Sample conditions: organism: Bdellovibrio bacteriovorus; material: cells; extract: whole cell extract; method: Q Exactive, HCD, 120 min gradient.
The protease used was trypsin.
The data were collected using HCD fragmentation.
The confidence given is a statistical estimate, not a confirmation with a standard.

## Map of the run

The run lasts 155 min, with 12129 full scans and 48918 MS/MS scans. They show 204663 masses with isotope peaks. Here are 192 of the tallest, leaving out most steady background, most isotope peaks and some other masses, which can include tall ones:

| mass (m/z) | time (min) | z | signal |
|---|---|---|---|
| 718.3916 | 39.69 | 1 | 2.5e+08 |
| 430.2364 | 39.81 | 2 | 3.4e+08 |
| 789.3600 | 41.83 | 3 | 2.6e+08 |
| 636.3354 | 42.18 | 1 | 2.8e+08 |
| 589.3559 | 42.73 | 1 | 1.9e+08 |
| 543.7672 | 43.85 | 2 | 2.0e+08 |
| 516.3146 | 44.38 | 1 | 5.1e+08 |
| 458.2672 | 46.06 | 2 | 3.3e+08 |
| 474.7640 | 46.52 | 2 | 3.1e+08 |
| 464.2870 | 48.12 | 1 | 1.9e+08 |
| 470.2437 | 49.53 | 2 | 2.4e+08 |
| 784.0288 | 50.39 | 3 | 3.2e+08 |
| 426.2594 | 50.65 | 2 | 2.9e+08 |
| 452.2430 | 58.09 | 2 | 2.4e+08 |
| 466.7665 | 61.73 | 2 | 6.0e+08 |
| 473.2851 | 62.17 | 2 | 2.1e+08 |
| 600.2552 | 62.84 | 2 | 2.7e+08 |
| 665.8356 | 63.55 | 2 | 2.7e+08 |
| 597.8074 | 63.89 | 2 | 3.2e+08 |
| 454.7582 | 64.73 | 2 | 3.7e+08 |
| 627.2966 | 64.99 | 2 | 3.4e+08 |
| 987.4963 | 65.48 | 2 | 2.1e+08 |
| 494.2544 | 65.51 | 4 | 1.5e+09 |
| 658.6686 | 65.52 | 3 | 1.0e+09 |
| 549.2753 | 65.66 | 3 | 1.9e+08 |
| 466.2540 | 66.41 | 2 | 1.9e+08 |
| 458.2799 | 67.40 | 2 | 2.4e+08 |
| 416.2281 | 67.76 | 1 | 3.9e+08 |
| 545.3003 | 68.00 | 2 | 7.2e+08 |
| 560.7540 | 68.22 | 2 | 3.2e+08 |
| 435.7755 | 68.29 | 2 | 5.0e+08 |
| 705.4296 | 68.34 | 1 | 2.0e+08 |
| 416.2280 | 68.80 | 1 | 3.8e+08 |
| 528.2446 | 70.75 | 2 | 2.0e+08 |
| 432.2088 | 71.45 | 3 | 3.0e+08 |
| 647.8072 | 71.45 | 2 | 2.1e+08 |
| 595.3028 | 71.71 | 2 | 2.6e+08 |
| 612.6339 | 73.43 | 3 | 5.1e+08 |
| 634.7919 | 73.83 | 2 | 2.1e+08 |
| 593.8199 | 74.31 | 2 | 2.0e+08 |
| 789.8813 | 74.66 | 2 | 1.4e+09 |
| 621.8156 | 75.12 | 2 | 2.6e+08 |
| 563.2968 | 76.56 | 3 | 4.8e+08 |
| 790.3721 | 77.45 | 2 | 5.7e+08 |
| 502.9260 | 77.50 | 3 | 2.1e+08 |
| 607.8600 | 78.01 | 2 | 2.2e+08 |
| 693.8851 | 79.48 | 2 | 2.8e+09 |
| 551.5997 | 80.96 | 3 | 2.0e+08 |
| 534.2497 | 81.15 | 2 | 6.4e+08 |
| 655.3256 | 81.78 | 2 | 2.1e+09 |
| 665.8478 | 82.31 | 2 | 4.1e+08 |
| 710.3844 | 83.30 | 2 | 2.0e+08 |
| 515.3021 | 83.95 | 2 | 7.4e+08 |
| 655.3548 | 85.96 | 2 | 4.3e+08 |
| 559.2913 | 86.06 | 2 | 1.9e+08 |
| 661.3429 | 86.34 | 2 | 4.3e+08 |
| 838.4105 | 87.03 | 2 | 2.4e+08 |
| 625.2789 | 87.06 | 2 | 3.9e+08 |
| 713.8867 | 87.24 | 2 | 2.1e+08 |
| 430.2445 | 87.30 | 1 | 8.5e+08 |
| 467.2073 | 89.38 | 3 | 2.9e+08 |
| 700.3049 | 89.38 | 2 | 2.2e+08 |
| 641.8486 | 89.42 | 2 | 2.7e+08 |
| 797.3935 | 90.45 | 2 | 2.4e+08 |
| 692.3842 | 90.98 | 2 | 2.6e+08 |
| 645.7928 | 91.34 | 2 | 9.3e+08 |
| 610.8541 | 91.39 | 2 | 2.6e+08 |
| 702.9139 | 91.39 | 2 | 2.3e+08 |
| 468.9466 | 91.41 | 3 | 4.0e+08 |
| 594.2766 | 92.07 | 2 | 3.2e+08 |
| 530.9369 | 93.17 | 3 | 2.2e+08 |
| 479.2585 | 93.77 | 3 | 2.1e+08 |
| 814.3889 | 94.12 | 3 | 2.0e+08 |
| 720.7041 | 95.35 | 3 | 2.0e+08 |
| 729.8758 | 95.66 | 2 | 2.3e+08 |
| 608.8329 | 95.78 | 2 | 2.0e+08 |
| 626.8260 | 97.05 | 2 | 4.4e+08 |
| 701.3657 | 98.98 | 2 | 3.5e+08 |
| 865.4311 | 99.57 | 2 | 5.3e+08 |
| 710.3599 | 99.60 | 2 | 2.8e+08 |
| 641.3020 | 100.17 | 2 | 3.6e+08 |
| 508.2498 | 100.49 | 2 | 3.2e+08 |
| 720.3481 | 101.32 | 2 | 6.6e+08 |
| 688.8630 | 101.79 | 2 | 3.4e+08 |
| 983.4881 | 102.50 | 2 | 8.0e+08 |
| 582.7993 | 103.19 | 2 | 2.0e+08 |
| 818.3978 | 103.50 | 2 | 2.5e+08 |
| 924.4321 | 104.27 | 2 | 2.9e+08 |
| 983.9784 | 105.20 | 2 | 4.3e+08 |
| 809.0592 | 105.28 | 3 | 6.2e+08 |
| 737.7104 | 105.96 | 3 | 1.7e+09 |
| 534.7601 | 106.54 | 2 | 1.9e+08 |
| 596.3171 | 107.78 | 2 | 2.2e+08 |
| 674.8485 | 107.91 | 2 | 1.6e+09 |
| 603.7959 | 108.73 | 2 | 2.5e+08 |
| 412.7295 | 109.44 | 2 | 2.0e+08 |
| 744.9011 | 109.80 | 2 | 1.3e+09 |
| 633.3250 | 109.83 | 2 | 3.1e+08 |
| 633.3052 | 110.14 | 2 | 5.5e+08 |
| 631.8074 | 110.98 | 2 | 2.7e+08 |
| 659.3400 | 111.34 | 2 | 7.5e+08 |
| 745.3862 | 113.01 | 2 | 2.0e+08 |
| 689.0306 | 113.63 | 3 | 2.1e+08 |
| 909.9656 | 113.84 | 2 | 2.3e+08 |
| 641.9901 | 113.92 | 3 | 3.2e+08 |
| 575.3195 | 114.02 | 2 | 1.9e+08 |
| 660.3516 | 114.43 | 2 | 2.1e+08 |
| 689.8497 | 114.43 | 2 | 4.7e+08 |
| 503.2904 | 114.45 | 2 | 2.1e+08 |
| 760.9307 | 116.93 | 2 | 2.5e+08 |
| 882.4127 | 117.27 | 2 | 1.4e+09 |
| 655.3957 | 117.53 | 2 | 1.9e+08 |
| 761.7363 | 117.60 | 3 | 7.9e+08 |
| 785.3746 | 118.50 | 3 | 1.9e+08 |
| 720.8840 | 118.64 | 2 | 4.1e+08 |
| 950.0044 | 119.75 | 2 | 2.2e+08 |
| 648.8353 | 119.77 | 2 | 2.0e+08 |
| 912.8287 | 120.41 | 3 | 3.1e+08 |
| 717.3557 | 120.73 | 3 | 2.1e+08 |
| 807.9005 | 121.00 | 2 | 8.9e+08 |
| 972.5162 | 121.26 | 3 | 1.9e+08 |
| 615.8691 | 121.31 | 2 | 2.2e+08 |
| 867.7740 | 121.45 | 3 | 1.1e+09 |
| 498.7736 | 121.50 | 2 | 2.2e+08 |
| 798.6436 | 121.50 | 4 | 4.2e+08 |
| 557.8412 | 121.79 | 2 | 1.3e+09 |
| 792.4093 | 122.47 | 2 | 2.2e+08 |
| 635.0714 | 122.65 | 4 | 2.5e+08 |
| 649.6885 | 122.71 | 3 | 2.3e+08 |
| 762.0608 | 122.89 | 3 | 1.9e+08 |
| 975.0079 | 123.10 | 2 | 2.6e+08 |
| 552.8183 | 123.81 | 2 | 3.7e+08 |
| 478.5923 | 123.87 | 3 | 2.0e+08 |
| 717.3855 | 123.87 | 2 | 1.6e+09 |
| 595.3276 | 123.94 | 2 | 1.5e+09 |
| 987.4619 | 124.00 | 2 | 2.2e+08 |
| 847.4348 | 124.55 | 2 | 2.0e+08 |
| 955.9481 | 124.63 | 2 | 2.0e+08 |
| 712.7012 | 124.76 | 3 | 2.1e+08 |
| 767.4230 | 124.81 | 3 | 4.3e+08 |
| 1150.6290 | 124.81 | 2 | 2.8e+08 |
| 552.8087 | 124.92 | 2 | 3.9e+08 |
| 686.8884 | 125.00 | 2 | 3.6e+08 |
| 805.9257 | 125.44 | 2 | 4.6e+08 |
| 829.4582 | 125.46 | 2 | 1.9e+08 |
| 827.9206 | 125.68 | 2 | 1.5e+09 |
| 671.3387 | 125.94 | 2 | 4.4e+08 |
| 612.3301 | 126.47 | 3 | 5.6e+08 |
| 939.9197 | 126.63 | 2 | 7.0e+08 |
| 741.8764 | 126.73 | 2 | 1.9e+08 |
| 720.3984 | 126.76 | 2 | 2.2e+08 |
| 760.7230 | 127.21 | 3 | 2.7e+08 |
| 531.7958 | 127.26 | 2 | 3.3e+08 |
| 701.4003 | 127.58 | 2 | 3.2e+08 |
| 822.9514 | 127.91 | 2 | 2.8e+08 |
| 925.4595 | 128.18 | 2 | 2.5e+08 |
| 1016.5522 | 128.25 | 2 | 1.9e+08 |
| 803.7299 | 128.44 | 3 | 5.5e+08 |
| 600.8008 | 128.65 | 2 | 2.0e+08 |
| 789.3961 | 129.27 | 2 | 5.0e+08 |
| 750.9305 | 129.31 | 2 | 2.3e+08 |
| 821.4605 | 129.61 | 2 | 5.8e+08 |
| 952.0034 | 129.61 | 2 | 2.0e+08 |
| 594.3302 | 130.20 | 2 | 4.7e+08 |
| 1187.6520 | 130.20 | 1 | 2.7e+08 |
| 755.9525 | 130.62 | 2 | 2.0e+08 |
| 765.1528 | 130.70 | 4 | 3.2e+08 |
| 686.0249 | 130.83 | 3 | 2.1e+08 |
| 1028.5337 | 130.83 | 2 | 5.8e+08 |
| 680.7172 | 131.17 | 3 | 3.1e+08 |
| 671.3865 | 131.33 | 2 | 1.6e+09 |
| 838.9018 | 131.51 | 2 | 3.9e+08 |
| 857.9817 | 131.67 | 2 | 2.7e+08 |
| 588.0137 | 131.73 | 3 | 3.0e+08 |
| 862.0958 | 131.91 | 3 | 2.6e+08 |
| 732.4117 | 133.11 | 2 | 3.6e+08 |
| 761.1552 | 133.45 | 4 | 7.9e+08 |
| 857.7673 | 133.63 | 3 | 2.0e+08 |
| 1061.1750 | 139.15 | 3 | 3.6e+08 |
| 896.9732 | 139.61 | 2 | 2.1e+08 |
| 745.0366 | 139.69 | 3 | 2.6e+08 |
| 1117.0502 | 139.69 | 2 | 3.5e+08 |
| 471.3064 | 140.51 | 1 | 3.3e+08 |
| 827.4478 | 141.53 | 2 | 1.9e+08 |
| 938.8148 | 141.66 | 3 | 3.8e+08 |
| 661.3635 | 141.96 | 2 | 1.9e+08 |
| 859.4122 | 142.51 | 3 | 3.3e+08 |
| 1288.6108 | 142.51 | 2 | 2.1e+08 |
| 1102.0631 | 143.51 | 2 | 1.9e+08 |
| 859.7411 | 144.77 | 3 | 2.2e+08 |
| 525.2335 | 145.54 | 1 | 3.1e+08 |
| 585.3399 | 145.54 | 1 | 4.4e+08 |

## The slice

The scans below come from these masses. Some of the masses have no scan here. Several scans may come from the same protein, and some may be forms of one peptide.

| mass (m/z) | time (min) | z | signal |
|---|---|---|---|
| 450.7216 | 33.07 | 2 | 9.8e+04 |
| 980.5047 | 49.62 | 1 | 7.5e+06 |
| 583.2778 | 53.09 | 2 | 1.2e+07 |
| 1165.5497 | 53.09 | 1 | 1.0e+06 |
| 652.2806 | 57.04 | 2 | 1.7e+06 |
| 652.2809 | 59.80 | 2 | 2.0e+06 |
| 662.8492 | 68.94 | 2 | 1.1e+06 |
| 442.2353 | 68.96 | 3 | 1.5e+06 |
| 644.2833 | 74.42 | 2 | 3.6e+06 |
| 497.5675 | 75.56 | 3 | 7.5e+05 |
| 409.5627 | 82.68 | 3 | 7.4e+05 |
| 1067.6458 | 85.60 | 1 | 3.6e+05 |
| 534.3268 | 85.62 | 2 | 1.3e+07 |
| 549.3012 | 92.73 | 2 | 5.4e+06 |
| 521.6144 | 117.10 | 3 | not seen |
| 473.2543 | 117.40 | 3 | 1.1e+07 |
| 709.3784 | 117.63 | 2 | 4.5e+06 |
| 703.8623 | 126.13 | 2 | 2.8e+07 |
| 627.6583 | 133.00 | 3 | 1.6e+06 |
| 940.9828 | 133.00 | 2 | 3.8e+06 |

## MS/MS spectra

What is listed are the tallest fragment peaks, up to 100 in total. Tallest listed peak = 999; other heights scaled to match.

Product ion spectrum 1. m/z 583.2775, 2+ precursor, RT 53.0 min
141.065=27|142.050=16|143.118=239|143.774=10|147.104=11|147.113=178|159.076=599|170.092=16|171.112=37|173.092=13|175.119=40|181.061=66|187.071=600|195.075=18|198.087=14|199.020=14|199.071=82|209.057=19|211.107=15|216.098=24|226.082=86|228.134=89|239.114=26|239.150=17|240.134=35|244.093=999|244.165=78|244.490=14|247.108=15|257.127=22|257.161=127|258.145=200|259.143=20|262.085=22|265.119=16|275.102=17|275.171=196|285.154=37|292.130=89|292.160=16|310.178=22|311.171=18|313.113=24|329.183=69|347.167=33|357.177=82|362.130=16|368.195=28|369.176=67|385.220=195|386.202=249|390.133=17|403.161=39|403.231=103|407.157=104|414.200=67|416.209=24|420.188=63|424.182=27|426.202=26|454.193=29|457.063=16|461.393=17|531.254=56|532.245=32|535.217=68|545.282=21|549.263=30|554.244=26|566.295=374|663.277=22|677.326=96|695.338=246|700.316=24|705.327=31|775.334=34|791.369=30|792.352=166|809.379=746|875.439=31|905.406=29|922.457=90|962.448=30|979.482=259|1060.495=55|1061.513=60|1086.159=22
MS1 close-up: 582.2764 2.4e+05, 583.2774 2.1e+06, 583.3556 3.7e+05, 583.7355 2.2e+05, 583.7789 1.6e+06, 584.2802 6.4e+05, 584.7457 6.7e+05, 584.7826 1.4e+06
Likeliest peptide: DAGLNEYQQK
ID confidence: firm, 99%
Protein: Putative integral membrane protein containing HD domain (Bd2421, Q6MKH2)
Annotated peaks:
143.118 → int(GL-CO)
147.113 → y1
159.076 → a2
171.112 → int(GL)
187.071 → b2
216.098 → a3
226.082 → b3-H2O
228.134 → int(LN)
244.093 → b3
257.127 → int(QQ)
257.161 → y2-H2O
258.145 → y2-NH3
275.171 → y2
285.154 → int(GLN)
292.130 → int(YQ)
329.183 → a4
357.177 → b4
385.220 → y3-H2O
386.202 → y3-NH3
403.231 → y3
407.157 → int(NEY)
414.200 → int(GLNE)
420.188 → int(YQQ)
454.193 → b5-NH3
535.217 → int(NEYQ)
549.263 → y4-NH3
566.295 → y4
677.326 → y5-H2O
695.338 → y5
791.369 → y6-H2O
792.352 → y6-NH3
809.379 → y6
922.457 → y7
979.482 → y8

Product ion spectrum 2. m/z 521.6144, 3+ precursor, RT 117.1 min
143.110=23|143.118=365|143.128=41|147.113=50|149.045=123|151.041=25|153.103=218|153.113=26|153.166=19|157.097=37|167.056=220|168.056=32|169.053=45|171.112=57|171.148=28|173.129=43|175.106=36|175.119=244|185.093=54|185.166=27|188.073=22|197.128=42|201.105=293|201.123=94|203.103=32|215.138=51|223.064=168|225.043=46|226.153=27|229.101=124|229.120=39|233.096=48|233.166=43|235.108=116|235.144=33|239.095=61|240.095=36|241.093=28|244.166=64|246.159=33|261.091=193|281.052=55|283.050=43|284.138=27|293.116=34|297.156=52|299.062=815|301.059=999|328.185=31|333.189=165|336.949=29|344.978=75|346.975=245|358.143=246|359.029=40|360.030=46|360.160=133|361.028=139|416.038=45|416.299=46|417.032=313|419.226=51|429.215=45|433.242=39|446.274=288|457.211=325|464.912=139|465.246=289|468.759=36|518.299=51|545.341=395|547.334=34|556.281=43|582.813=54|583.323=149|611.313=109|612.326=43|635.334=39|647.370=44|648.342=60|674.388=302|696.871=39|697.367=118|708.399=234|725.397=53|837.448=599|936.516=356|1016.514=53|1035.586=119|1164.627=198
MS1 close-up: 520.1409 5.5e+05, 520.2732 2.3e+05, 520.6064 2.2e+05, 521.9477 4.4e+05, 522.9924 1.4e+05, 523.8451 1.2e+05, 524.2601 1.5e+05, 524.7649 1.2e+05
Likeliest peptide: GLPMEVVYEELKR
ID confidence: firm, 99%
Protein: Putative integral membrane protein containing HD domain (Bd2421, Q6MKH2)
Annotated peaks:
143.118 → a2
153.103 → b2-H2O
171.112 → b2
175.119 → y1
328.185 → int(EVV)
358.143 → int(PME)
360.160 → int(MEV)
416.299 → y3
419.226 → y6^2
457.211 → int(PMEV)
464.912 → y11^3
468.759 → y7^2
518.299 → y8^2
545.341 → y4
556.281 → int(PMEVV)
582.813 → y9^2
648.342 → y10^2
674.388 → y5
696.871 → y11^2
837.448 → y6
936.516 → y7
1035.586 → y8
1164.627 → y9

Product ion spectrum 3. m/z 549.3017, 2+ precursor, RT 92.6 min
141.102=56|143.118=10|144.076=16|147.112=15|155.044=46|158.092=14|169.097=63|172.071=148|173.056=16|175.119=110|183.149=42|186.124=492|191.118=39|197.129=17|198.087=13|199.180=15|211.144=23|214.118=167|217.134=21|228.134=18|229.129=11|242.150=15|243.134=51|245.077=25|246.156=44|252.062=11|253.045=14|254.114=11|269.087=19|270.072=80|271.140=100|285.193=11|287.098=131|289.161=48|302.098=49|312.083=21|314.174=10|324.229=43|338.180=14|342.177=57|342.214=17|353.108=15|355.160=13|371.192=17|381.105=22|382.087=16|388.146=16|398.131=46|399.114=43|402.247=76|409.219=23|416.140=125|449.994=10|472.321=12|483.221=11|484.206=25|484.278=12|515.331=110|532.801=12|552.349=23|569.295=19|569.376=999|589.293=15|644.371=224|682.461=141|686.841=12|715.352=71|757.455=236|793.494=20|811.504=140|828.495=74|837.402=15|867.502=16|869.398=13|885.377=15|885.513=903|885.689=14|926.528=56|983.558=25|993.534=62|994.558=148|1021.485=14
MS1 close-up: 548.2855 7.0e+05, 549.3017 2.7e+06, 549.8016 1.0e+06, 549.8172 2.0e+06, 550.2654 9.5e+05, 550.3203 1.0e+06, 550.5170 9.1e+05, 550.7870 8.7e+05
Likeliest peptide: NGDEIPLIAR
ID confidence: firm, 99%
Protein: Putative integral membrane protein containing HD domain (Bd2421, Q6MKH2)
Annotated peaks:
144.076 → a2
155.044 → b2-NH3
158.092 → y1-NH3
172.071 → b2
175.119 → y1
229.129 → y2-NH3
246.156 → y2
269.087 → b3-H2O
270.072 → b3-NH3
285.193 → y5^2
287.098 → b3
302.098 → int(GDE)
324.229 → int(IPL)
342.214 → y3-NH3
388.146 → a4
398.131 → b4-H2O
399.114 → b4-NH3
416.140 → b4
472.321 → y4
552.349 → y5-NH3
569.376 → y5
682.461 → y6
793.494 → y7-H2O
811.504 → y7
926.528 → y8
983.558 → y9

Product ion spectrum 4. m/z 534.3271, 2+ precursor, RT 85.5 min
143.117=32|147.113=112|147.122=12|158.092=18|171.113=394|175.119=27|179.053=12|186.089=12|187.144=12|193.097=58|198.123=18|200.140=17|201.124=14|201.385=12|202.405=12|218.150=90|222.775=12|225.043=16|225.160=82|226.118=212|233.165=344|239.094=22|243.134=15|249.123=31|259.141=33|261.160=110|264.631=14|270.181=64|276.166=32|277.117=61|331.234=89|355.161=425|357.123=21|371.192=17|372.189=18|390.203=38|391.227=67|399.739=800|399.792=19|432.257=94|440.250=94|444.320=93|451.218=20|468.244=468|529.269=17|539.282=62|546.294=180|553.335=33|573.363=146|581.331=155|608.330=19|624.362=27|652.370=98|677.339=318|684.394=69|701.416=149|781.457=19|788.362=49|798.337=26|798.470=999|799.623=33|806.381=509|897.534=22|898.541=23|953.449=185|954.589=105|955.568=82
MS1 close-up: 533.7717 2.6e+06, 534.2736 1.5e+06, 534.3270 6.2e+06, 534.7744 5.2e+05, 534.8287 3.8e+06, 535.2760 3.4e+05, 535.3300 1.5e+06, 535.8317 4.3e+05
Likeliest peptide: IGVPQEIIAK
ID confidence: firm, 99%
Protein: Putative integral membrane protein containing HD domain (Bd2421, Q6MKH2)
Annotated peaks:
143.117 → a2
147.113 → y1
171.113 → b2
198.123 → int(PQ-CO)
200.140 → y2-H2O
201.124 → y2-NH3
218.150 → y2
226.118 → int(PQ)
243.134 → int(EI)
270.181 → b3
331.234 → y3
355.161 → int(PQE)
371.192 → int(QEI)
391.227 → y7-NH3^2
399.739 → y7^2
444.320 → y4
468.244 → int(PQEI)
573.363 → y5
581.331 → int(PQEII)
652.370 → int(PQEIIA)
684.394 → y6-NH3
701.416 → y6
798.470 → y7
897.534 → y8
898.541 → y8 13C

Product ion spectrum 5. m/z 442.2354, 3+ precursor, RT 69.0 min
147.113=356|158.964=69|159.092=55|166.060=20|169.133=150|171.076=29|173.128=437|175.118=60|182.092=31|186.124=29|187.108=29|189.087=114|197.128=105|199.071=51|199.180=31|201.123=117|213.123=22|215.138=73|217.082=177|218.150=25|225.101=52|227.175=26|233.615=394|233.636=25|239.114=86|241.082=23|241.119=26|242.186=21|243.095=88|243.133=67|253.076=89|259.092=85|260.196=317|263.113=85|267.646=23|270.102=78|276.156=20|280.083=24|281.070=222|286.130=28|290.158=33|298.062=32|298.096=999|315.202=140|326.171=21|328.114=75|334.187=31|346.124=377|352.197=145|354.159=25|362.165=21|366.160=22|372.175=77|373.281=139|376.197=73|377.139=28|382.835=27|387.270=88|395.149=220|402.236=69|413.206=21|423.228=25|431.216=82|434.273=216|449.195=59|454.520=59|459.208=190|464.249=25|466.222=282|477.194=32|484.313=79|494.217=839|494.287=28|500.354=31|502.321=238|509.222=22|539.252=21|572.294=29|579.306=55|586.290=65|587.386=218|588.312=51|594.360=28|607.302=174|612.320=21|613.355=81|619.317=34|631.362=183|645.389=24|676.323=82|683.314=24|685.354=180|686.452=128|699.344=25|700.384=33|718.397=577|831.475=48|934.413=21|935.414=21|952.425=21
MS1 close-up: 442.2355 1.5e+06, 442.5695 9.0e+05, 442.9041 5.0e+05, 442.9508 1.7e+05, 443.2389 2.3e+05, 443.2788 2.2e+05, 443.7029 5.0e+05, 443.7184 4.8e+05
Likeliest peptide: C[+57.0215]HPVLSEEIIK
ID confidence: firm, 99%
Protein: Putative integral membrane protein containing HD domain (Bd2421, Q6MKH2)
Annotated peaks:
147.113 → y1
169.133 → int(PV-CO)
173.128 → int(LS-CO)
189.087 → int(SE-CO)
197.128 → int(PV)
199.071 → int(SE-H2O)
199.180 → int(II-CO)
201.123 → int(LS)
215.138 → int(EI-CO)
217.082 → int(SE)
227.175 → int(II)
241.082 → int(EE-H2O)
242.186 → y2-H2O
243.133 → int(EI)
259.092 → int(EE)
260.196 → y2
270.102 → a2
280.083 → b2-H2O
298.096 → b2
328.114 → int(SEE-H2O)
334.187 → int(HPV)
346.124 → int(SEE)
372.175 → int(EEI)
373.281 → y3
377.139 → b3-H2O
395.149 → b3
459.208 → int(LSEE)
466.222 → a4
484.313 → y4-H2O
494.217 → b4
502.321 → y4
579.306 → a5
607.302 → b5
613.355 → y5-H2O
631.362 → y5
676.323 → b6-H2O
700.384 → y6-H2O
718.397 → y6
831.475 → y7
934.413 → b8-H2O
935.414 → b8-H2O 13C
952.425 → b8

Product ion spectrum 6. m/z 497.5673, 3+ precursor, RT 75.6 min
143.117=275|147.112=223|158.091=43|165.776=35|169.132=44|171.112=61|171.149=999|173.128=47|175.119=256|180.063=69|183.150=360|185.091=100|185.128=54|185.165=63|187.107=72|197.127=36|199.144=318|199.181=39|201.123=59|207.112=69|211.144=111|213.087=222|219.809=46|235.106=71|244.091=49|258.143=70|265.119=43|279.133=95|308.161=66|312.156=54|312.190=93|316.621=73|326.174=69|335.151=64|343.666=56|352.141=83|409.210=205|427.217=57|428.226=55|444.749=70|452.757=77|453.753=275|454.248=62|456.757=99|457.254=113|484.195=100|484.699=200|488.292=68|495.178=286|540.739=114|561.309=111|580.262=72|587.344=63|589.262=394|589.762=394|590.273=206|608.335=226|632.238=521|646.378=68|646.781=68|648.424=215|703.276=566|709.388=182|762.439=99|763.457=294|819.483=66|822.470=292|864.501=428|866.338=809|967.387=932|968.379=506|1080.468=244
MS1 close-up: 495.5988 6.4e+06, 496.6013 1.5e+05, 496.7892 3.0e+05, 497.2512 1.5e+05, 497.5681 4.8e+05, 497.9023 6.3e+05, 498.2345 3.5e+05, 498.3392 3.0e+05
Likeliest peptide: VVDPLTYAHC[+57.0215]C[+57.0215]R
ID confidence: firm, 99%
Protein: Putative integral membrane protein containing HD domain (Bd2421, Q6MKH2)
Annotated peaks:
158.091 → y1-NH3
171.149 → a2
175.119 → y1
183.150 → int(PL-CO)
185.091 → int(DP-CO)
199.144 → b2
207.112 → int(YA-CO)
211.144 → int(PL)
213.087 → int(DP)
235.106 → int(YA)
265.119 → int(TY)
312.156 → int(VDP)
312.190 → int(PLT)
316.621 → y4^2
335.151 → y2
352.141 → y5^2
427.217 → int(DPLT)
484.195 → y7^2
495.178 → y3
540.739 → y8^2
580.262 → y9-H2O^2
589.262 → y9^2
589.762 → y9^2 13C
632.238 → y4
646.781 → y10^2
703.276 → y5
866.338 → y6
967.387 → y7
1080.468 → y8

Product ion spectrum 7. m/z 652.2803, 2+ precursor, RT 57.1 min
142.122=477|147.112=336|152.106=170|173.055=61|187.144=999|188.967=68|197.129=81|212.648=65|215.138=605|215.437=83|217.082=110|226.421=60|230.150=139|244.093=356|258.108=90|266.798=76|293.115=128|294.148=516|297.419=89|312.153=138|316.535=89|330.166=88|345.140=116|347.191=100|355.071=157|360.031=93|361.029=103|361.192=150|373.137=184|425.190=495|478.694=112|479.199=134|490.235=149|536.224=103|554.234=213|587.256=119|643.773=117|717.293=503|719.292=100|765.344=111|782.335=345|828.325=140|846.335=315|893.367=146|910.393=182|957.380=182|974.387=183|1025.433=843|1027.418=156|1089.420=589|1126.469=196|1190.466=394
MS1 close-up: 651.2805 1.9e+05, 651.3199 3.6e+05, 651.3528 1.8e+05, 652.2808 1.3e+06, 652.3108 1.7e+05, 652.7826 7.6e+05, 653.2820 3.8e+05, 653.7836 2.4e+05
Likeliest peptide: LTDQEYEMM[+15.9949]K
ID confidence: good, 90%
Alternatives: LTDQEYEM[+15.9949]MK, speculative, 10%
Positional isomers that this scan does not fully resolve.
Protein: Putative integral membrane protein containing HD domain (Bd2421, Q6MKH2)
Annotated peaks under the best match:
147.112 → y1
187.144 → a2
197.129 → b2-H2O
215.138 → b2
217.082 → int(TD)
230.150 → y2-CH4SO
244.093 → int(DQ)
258.108 → int(QE)
293.115 → int(EY)
294.148 → y2
312.153 → b3-H2O
330.166 → b3
345.140 → int(TDQ)
361.192 → y3-CH4SO
373.137 → int(DQE)
425.190 → y3
478.694 → y7-H2O^2
479.199 → y7-H2O^2 13C
490.235 → y4-CH4SO
536.224 → y4-H2O
554.234 → y4
587.256 → b5
643.773 → parent-NH3^2
717.293 → y5
782.335 → y6-CH4SO
828.325 → y6-H2O
846.335 → y6
910.393 → y7-CH4SO
957.380 → y7-NH3
974.387 → y7
1089.420 → y8
1126.469 → y9-CH4SO
1190.466 → y9

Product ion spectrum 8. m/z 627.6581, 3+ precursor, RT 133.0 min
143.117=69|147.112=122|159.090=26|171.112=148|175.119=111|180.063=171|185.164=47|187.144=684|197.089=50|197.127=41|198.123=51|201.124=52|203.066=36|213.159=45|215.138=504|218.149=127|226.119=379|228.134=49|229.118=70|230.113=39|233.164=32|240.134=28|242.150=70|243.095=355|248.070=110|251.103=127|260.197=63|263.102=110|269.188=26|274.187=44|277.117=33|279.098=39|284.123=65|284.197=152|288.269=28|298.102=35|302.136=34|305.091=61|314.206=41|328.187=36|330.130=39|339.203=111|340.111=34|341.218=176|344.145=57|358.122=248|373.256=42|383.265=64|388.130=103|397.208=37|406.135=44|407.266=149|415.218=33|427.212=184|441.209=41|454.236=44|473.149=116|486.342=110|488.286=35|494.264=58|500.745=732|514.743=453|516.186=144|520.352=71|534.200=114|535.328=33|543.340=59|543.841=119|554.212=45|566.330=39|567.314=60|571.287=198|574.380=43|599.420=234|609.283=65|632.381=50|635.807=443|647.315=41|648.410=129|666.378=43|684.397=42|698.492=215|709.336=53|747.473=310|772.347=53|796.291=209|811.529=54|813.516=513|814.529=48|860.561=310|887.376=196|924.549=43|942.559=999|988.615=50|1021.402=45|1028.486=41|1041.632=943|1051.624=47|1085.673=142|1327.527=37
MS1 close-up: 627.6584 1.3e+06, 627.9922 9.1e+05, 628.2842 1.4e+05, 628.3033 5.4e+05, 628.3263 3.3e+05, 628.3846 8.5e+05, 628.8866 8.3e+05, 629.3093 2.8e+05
Likeliest peptide: C[+57.0215]SGTQFDPQLVQIFLK
ID confidence: firm, 99%
Protein: Putative integral membrane protein containing HD domain (Bd2421, Q6MKH2)
Annotated peaks:
147.112 → y1
248.070 → b2
260.197 → y2
305.091 → b3
388.130 → b4-H2O
406.135 → b4
407.266 → y3
516.186 → b5-H2O
520.352 → y4
534.200 → b5
543.340 → y9^2
648.410 → y5
747.473 → y6
796.291 → b7
860.561 → y7
988.615 → y8
1021.402 → b9
1085.673 → y9
Likely co-fragmented peptide: TLVEDVLLVVR [z=2] - y1 175.119, b2 215.138, y2 274.187, b3 314.206, y3 373.256, y4 486.342, y5 599.420, y6 698.492, y7 813.516, y8 942.559, y9 1041.632

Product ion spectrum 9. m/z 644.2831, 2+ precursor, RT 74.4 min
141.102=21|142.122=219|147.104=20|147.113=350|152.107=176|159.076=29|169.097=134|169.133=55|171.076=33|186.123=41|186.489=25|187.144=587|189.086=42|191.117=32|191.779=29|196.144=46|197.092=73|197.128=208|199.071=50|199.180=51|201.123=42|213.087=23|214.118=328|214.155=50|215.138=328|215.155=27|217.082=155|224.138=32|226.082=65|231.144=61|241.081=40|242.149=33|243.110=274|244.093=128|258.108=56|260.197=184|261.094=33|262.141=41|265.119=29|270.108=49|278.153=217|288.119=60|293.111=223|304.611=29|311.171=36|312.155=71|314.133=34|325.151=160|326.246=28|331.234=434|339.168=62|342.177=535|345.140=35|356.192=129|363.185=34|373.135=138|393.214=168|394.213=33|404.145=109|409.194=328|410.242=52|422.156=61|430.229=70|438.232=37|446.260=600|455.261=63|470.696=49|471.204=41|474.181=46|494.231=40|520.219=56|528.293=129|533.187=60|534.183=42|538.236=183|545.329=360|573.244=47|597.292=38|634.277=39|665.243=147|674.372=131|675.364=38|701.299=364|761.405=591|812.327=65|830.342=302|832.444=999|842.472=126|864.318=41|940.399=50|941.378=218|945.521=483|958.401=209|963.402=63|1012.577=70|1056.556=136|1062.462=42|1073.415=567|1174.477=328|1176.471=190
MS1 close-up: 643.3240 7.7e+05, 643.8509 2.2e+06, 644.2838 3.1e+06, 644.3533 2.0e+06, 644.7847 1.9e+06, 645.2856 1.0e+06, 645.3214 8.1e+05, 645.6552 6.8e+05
Against scan 7, the neutral mass is about 15.99 Da lighter. The peaks in common include that scan's b2 and y1. Shifted by that mass: scan 7's y2 to 278.153, y3 to 409.194, y4 to 538.236, y5 to 701.299, y6 to 830.342.
Likeliest peptide: LTDQEYEMMK
ID confidence: firm, 99%
Protein: Putative integral membrane protein containing HD domain (Bd2421, Q6MKH2)
Annotated peaks:
147.113 → y1
187.144 → a2
197.128 → b2-H2O
215.138 → b2
278.153 → y2
312.155 → b3-H2O
345.140 → int(TDQ)
373.135 → int(DQE)
404.145 → int(EYE-H2O)
409.194 → y3
422.156 → int(EYE)
470.696 → y7-H2O^2
474.181 → int(TDQE)
538.236 → y4
701.299 → y5
812.327 → y6-H2O
830.342 → y6
941.378 → y7-NH3
958.401 → y7
1174.477 → y9

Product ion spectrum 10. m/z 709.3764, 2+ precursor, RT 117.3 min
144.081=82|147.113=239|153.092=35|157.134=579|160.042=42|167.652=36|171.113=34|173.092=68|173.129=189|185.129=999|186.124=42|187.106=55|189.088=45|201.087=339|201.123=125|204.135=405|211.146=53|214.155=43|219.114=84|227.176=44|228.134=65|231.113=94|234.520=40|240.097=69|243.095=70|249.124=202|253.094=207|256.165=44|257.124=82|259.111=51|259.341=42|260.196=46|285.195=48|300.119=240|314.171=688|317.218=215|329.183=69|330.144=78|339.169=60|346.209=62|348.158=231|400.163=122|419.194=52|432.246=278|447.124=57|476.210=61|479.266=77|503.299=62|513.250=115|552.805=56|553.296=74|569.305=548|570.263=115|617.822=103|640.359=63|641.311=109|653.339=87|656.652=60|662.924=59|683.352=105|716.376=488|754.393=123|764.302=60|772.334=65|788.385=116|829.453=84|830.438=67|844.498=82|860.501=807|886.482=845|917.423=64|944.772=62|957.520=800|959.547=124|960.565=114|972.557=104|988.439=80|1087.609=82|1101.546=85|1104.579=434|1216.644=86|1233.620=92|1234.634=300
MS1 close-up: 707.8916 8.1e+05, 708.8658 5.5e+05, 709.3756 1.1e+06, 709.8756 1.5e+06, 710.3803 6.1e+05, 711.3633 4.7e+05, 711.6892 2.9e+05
Likeliest peptide: LAEFAGLFHDIGK
ID confidence: firm, 99%
Protein: Putative integral membrane protein containing HD domain (Bd2421, Q6MKH2)
Annotated peaks:
147.113 → y1
157.134 → a2
171.113 → int(GL)
173.092 → int(AE-CO)
185.129 → b2
186.124 → y2-H2O
187.106 → y2-NH3
201.087 → int(AE)
204.135 → y2
219.114 → int(FA)
253.094 → int(HD)
314.171 → b3
317.218 → y3
330.144 → int(AEF-H2O)
348.158 → int(AEF)
400.163 → int(FHD)
419.194 → int(AEFA)
432.246 → y4
479.266 → y9^2
513.250 → int(LFHD)
552.805 → y10^2
569.305 → y5
716.376 → y6
829.453 → y7
886.482 → y8
957.520 → y9
1101.546 → b10
1104.579 → y10
1233.620 → y11

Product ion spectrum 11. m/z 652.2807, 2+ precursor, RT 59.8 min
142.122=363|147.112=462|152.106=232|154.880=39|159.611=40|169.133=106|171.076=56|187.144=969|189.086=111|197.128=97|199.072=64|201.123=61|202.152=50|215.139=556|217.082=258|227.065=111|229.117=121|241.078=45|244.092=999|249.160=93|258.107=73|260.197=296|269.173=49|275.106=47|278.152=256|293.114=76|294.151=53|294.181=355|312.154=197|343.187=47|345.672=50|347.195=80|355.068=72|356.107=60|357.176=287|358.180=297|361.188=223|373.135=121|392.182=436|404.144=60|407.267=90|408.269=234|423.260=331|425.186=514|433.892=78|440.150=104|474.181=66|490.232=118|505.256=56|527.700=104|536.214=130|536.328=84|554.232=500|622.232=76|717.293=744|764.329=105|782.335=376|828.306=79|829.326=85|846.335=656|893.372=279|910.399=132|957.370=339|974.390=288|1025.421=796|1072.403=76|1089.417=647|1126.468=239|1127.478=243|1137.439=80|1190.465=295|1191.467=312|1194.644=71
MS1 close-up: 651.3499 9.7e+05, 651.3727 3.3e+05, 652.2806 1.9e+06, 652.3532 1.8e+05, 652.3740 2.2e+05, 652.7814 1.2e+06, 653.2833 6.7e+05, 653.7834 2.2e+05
Same precursor as scan 7, but 3 min later. A modification may sit on another residue here, which would move the fragments between the two sites. Shared peaks include scan 7's y1, y3, y4, y5, y6, y7, y8 and y9.
Likeliest peptide: LTDQEYEM[+15.9949]MK
ID confidence: fair, 75%
Alternatives: LTDQEYEMM[+15.9949]K, speculative, 20%
Positional isomers that this scan does not fully resolve.
Protein: Putative integral membrane protein containing HD domain (Bd2421, Q6MKH2)
Annotated peaks under the best match:
147.112 → y1
187.144 → a2
189.086 → int(TD-CO)
197.128 → b2-H2O
199.072 → int(TD-H2O)
215.139 → b2
217.082 → int(TD)
244.092 → int(DQ)
258.107 → int(QE)
278.152 → y2
293.114 → int(EY)
312.154 → b3-H2O
361.188 → y3-CH4SO
373.135 → int(DQE)
425.186 → y3
440.150 → int(YEM[+15.9949])
474.181 → int(TDQE)
490.232 → y4-CH4SO
536.214 → y4-H2O
554.232 → y4
717.293 → y5
782.335 → y6-CH4SO
846.335 → y6
910.399 → y7-CH4SO
957.370 → y7-NH3
974.390 → y7
1025.421 → y8-CH4SO
1089.417 → y8
1126.468 → y9-CH4SO
1127.478 → y9-CH4SO 13C
1190.465 → y9
1191.467 → y9 13C

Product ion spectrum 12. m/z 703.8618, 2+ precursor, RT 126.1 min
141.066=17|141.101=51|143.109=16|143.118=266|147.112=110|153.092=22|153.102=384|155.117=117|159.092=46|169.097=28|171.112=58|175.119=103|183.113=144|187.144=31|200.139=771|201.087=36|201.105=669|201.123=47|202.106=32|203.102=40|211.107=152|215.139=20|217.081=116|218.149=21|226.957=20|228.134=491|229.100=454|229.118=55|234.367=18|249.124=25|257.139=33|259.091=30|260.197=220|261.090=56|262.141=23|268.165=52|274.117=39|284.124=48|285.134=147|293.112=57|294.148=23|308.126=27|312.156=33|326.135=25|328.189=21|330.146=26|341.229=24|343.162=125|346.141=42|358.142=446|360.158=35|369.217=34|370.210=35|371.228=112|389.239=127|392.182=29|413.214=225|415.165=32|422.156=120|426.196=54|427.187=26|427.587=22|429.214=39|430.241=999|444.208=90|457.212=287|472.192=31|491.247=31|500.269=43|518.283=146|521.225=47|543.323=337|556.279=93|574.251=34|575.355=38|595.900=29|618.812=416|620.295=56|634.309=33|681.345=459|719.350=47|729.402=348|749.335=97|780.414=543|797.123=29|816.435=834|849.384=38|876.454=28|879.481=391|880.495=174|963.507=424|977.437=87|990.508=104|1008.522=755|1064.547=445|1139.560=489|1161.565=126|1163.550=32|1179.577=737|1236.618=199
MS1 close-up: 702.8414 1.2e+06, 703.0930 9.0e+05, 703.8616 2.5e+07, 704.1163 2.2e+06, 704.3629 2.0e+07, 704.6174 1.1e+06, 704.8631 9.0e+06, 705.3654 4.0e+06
Compared with scan 2, this peptide measures about 156.11 Da lighter. The peaks in common include that scan's b2. Moved by the same mass: scan 2's y4 to 389.239 (y3 here), y5 to 518.283 (y4 here), y6 to 681.345 (y5 here), y7 to 780.414 (y6 here), y8 to 879.481 (y7 here).
Likeliest peptide: GLPMEVVYEELK
ID confidence: good, 90%
Protein: Putative integral membrane protein containing HD domain (Bd2421, Q6MKH2)
Annotated peaks:
143.118 → a2
147.112 → y1
153.102 → b2-H2O
171.112 → b2
260.197 → y2
268.165 → b3
328.189 → int(EVV)
358.142 → int(PME)
360.158 → int(MEV)
371.228 → y3-H2O
389.239 → y3
392.182 → int(VYE)
422.156 → int(YEE)
457.212 → int(PMEV)
491.247 → int(EVVY)
500.269 → y4-H2O
518.283 → y4
521.225 → int(VYEE)
556.279 → int(PMEVV)
618.812 → y10^2
681.345 → y5
780.414 → y6
879.481 → y7
990.508 → y8-H2O
1008.522 → y8
1139.560 → y9
1236.618 → y10
Likely co-fragmented peptide: NLDTFSWLPASR [z=2] - y1 175.119, b2 228.134, b3 343.162, y4 430.241, b4 444.208, y5 543.323, y6 729.402, y7 816.435, y8 963.507, y9 1064.547, y10 1179.577

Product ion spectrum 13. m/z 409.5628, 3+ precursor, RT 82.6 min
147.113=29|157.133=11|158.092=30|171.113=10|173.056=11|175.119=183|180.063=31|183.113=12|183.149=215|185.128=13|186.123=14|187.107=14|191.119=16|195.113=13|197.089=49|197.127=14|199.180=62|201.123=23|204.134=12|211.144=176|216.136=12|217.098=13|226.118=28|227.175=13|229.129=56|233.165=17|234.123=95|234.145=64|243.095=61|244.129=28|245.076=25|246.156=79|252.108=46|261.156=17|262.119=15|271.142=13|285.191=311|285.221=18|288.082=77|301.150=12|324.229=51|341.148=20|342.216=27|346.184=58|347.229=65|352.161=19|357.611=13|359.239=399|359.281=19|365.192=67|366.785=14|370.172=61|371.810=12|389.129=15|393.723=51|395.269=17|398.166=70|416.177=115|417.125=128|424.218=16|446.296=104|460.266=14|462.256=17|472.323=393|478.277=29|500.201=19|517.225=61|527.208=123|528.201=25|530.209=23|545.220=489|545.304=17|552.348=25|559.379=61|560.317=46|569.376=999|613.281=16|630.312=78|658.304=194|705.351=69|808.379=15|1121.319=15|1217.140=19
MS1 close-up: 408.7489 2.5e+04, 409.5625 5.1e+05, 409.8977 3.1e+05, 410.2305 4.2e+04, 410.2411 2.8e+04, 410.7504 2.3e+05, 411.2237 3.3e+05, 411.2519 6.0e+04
Compared with scan 3, the neutral mass is about 129.08 Da heavier. Shared peaks include scan 3's y1, y2, y4, y5 and y5^2. Moved by the same mass: scan 3's b2 to 301.150 (b3 here), b3 to 416.177 (b4 here), b4 to 545.220 (b5 here).
Likeliest peptide: KN[+0.9840]GDEIPLIAR
ID confidence: firm, 98%
Protein: Putative integral membrane protein containing HD domain (Bd2421, Q6MKH2)
Annotated peaks:
157.133 → int(IA-CO)
158.092 → y1-NH3
173.056 → int(N[+0.9840]G)
175.119 → y1
183.149 → int(IP-CO)
185.128 → int(IA)
199.180 → int(LI-CO)
211.144 → int(IP)
216.136 → a2
226.118 → b2-H2O
227.175 → int(LI)
229.129 → y2-NH3
244.129 → b2
245.076 → int(DE)
246.156 → y2
285.191 → y5^2
288.082 → int(N[+0.9840]GD)
301.150 → b3
324.229 → int(IPL)
342.216 → y3-NH3
359.239 → y3
398.166 → b4-H2O
416.177 → b4
417.125 → int(N[+0.9840]GDE)
472.323 → y4
517.225 → a5
527.208 → b5-H2O
545.220 → b5
552.348 → y5-NH3
569.376 → y5
630.312 → a6
658.304 → b6

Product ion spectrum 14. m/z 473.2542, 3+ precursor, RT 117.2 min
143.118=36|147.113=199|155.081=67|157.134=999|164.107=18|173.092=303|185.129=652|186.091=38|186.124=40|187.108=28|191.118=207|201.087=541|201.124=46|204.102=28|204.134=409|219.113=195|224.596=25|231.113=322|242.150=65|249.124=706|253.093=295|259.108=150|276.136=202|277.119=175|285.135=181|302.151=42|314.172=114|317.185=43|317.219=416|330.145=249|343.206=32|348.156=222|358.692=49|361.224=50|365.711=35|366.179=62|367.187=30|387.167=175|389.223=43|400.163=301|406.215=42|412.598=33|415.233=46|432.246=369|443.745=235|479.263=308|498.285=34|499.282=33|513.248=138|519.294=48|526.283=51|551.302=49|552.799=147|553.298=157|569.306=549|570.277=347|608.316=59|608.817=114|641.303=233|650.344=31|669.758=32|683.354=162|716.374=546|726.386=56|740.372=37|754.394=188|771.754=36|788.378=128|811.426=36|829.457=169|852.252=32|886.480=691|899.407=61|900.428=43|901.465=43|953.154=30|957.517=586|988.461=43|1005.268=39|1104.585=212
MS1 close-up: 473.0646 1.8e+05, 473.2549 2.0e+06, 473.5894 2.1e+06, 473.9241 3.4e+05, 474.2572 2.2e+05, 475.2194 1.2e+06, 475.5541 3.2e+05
The same neutral mass as scan 10, in a different charge state and at about the same time. The peaks in common include that scan's y5, y6, y7, y8, y9, y9^2, y10 and y10^2.
Likeliest peptide: LAEFAGLFHDIGK
ID confidence: firm, 99%
Protein: Putative integral membrane protein containing HD domain (Bd2421, Q6MKH2)
Annotated peaks:
147.113 → y1
157.134 → a2
173.092 → int(AE-CO)
185.129 → b2
186.124 → y2-H2O
187.108 → y2-NH3
191.118 → int(FA-CO)
201.087 → int(AE)
204.134 → y2
219.113 → int(FA)
242.150 → int(AGL)
249.124 → int(EF-CO)
253.093 → int(HD)
259.108 → int(EF-H2O)
276.136 → int(FAG)
277.119 → int(EF)
285.135 → int(FH)
314.172 → b3
317.219 → y3
330.145 → int(AEF-H2O)
348.156 → int(AEF)
358.692 → y6^2
366.179 → int(HDI)
400.163 → int(FHD)
415.233 → y7^2
432.246 → y4
443.745 → y8^2
479.263 → y9^2
513.248 → int(LFHD)
552.799 → y10^2
553.298 → y10^2 13C
569.306 → y5
608.316 → y11-H2O^2
716.374 → y6
829.457 → y7
886.480 → y8
957.517 → y9
1104.585 → y10

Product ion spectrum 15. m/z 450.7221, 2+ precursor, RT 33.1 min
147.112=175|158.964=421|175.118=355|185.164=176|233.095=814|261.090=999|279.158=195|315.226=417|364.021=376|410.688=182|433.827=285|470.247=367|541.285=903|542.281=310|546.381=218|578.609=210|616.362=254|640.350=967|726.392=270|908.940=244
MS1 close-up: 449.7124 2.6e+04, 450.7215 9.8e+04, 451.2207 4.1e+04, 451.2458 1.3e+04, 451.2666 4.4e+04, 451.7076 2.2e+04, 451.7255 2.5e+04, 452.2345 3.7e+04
Likeliest peptide: MEVASAHR
ID confidence: firm, 99%
Protein: Phosphoribosylaminoimidazole carboxylase catalytic subunit (purE, Q6MIY6)
Annotated peaks:
175.118 → y1
233.095 → a2
261.090 → b2
470.247 → y4
541.285 → y5
640.350 → y6

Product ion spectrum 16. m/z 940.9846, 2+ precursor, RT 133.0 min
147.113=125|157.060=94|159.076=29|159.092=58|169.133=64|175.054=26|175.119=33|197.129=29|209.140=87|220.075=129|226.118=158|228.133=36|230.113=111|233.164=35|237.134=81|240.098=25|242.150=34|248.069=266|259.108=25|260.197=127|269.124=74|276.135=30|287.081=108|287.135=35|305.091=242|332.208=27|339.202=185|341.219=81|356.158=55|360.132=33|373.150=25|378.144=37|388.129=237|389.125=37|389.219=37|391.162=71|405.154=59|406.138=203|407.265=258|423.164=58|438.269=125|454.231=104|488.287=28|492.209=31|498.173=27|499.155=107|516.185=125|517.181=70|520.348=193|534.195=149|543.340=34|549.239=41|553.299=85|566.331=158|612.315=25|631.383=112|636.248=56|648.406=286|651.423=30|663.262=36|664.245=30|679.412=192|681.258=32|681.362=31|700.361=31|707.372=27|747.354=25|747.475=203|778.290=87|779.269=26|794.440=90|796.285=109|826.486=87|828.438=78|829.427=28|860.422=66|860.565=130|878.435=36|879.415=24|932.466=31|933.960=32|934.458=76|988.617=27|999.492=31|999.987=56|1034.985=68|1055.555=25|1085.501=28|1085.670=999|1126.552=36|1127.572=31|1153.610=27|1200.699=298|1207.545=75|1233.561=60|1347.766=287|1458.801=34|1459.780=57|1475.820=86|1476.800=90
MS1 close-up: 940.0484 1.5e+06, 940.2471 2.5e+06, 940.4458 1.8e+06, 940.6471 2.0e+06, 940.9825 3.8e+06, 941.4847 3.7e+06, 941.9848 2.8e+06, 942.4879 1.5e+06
Same neutral mass as scan 8, in a different charge state and at about the same time. Shared peaks include that scan's y3, y4, y5, y6, y7, y8, y9 and y9^2.
Likeliest peptide: C[+57.0215]SGTQFDPQLVQIFLK
ID confidence: firm, 99%
Protein: Putative integral membrane protein containing HD domain (Bd2421, Q6MKH2)
Annotated peaks:
147.113 → y1
159.076 → int(GT)
220.075 → a2
226.118 → int(PQ)
228.133 → int(VQ)
230.113 → int(TQ)
242.150 → int(QL)
248.069 → b2
260.197 → y2
269.124 → int(GTQ-H2O)
276.135 → int(QF)
287.081 → b3-H2O
287.135 → int(GTQ)
305.091 → b3
339.202 → int(PQL)
341.219 → int(QLV)
378.144 → a4
388.129 → b4-H2O
389.219 → int(QIF)
391.162 → int(QFD)
406.138 → b4
407.265 → y3
438.269 → int(PQLV)
454.231 → int(DPQL)
488.287 → int(VQIF)
492.209 → int(TQFD)
516.185 → b5-H2O
520.348 → y4
534.195 → b5
543.340 → y9^2
566.331 → int(PQLVQ)
631.383 → y5-NH3
648.406 → y5
664.245 → b6-NH3
679.412 → int(PQLVQI)
681.258 → b6
747.475 → y6
779.269 → b7-NH3
796.285 → b7
860.565 → y7
932.466 → parent-NH3^2
988.617 → y8
1085.670 → y9
1200.699 → y10
1233.561 → b11
1347.766 → y11
1458.801 → y12-NH3
1475.820 → y12

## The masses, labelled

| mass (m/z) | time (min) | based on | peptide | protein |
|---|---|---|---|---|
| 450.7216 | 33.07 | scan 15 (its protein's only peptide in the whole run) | MEVASAHR | purE (rests on one peptide) |
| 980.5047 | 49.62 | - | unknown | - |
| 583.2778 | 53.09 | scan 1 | DAGLNEYQQK | Putative integral membrane protein containing HD domain (Q6MKH2) |
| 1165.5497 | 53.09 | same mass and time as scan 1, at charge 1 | DAGLNEYQQK | Putative integral membrane protein containing HD domain (Q6MKH2) |
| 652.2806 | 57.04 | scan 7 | LTDQEYEMM[+15.9949]K (site uncertain) | Putative integral membrane protein containing HD domain (Q6MKH2) |
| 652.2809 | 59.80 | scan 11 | LTDQEYEM[+15.9949]MK (site uncertain) | Putative integral membrane protein containing HD domain (Q6MKH2) |
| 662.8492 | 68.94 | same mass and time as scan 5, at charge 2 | C[+57.0215]HPVLSEEIIK | Putative integral membrane protein containing HD domain (Q6MKH2) |
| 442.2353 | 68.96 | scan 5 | C[+57.0215]HPVLSEEIIK | Putative integral membrane protein containing HD domain (Q6MKH2) |
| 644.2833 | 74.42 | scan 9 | LTDQEYEMMK | Putative integral membrane protein containing HD domain (Q6MKH2) |
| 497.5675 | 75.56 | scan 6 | VVDPLTYAHC[+57.0215]C[+57.0215]R | Putative integral membrane protein containing HD domain (Q6MKH2) |
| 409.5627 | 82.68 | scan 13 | KN[+0.9840]GDEIPLIAR | Putative integral membrane protein containing HD domain (Q6MKH2) |
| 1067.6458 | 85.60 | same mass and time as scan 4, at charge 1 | IGVPQEIIAK | Putative integral membrane protein containing HD domain (Q6MKH2) |
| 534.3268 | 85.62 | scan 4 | IGVPQEIIAK | Putative integral membrane protein containing HD domain (Q6MKH2) |
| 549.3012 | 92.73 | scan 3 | NGDEIPLIAR | Putative integral membrane protein containing HD domain (Q6MKH2) |
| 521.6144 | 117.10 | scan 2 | GLPMEVVYEELKR | Putative integral membrane protein containing HD domain (Q6MKH2) |
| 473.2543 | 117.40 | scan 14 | LAEFAGLFHDIGK | Putative integral membrane protein containing HD domain (Q6MKH2) |
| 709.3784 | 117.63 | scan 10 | LAEFAGLFHDIGK | Putative integral membrane protein containing HD domain (Q6MKH2) |
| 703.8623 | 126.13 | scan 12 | GLPMEVVYEELK | Putative integral membrane protein containing HD domain (Q6MKH2) |
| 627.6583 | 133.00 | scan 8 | C[+57.0215]SGTQFDPQLVQIFLK | Putative integral membrane protein containing HD domain (Q6MKH2) |
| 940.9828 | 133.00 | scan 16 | C[+57.0215]SGTQFDPQLVQIFLK | Putative integral membrane protein containing HD domain (Q6MKH2) |

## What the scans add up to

- Scans 1, 2, 3, 4, 5, 6, 7, 8, 9, 10, 11, 12, 13, 14 and 16: 11 peptides of Putative integral membrane protein containing HD domain (Bd2421, Q6MKH2). These scans cover residues 25-36, 47-79, 83-103, 134-144 and 164-192 of its 215 residues.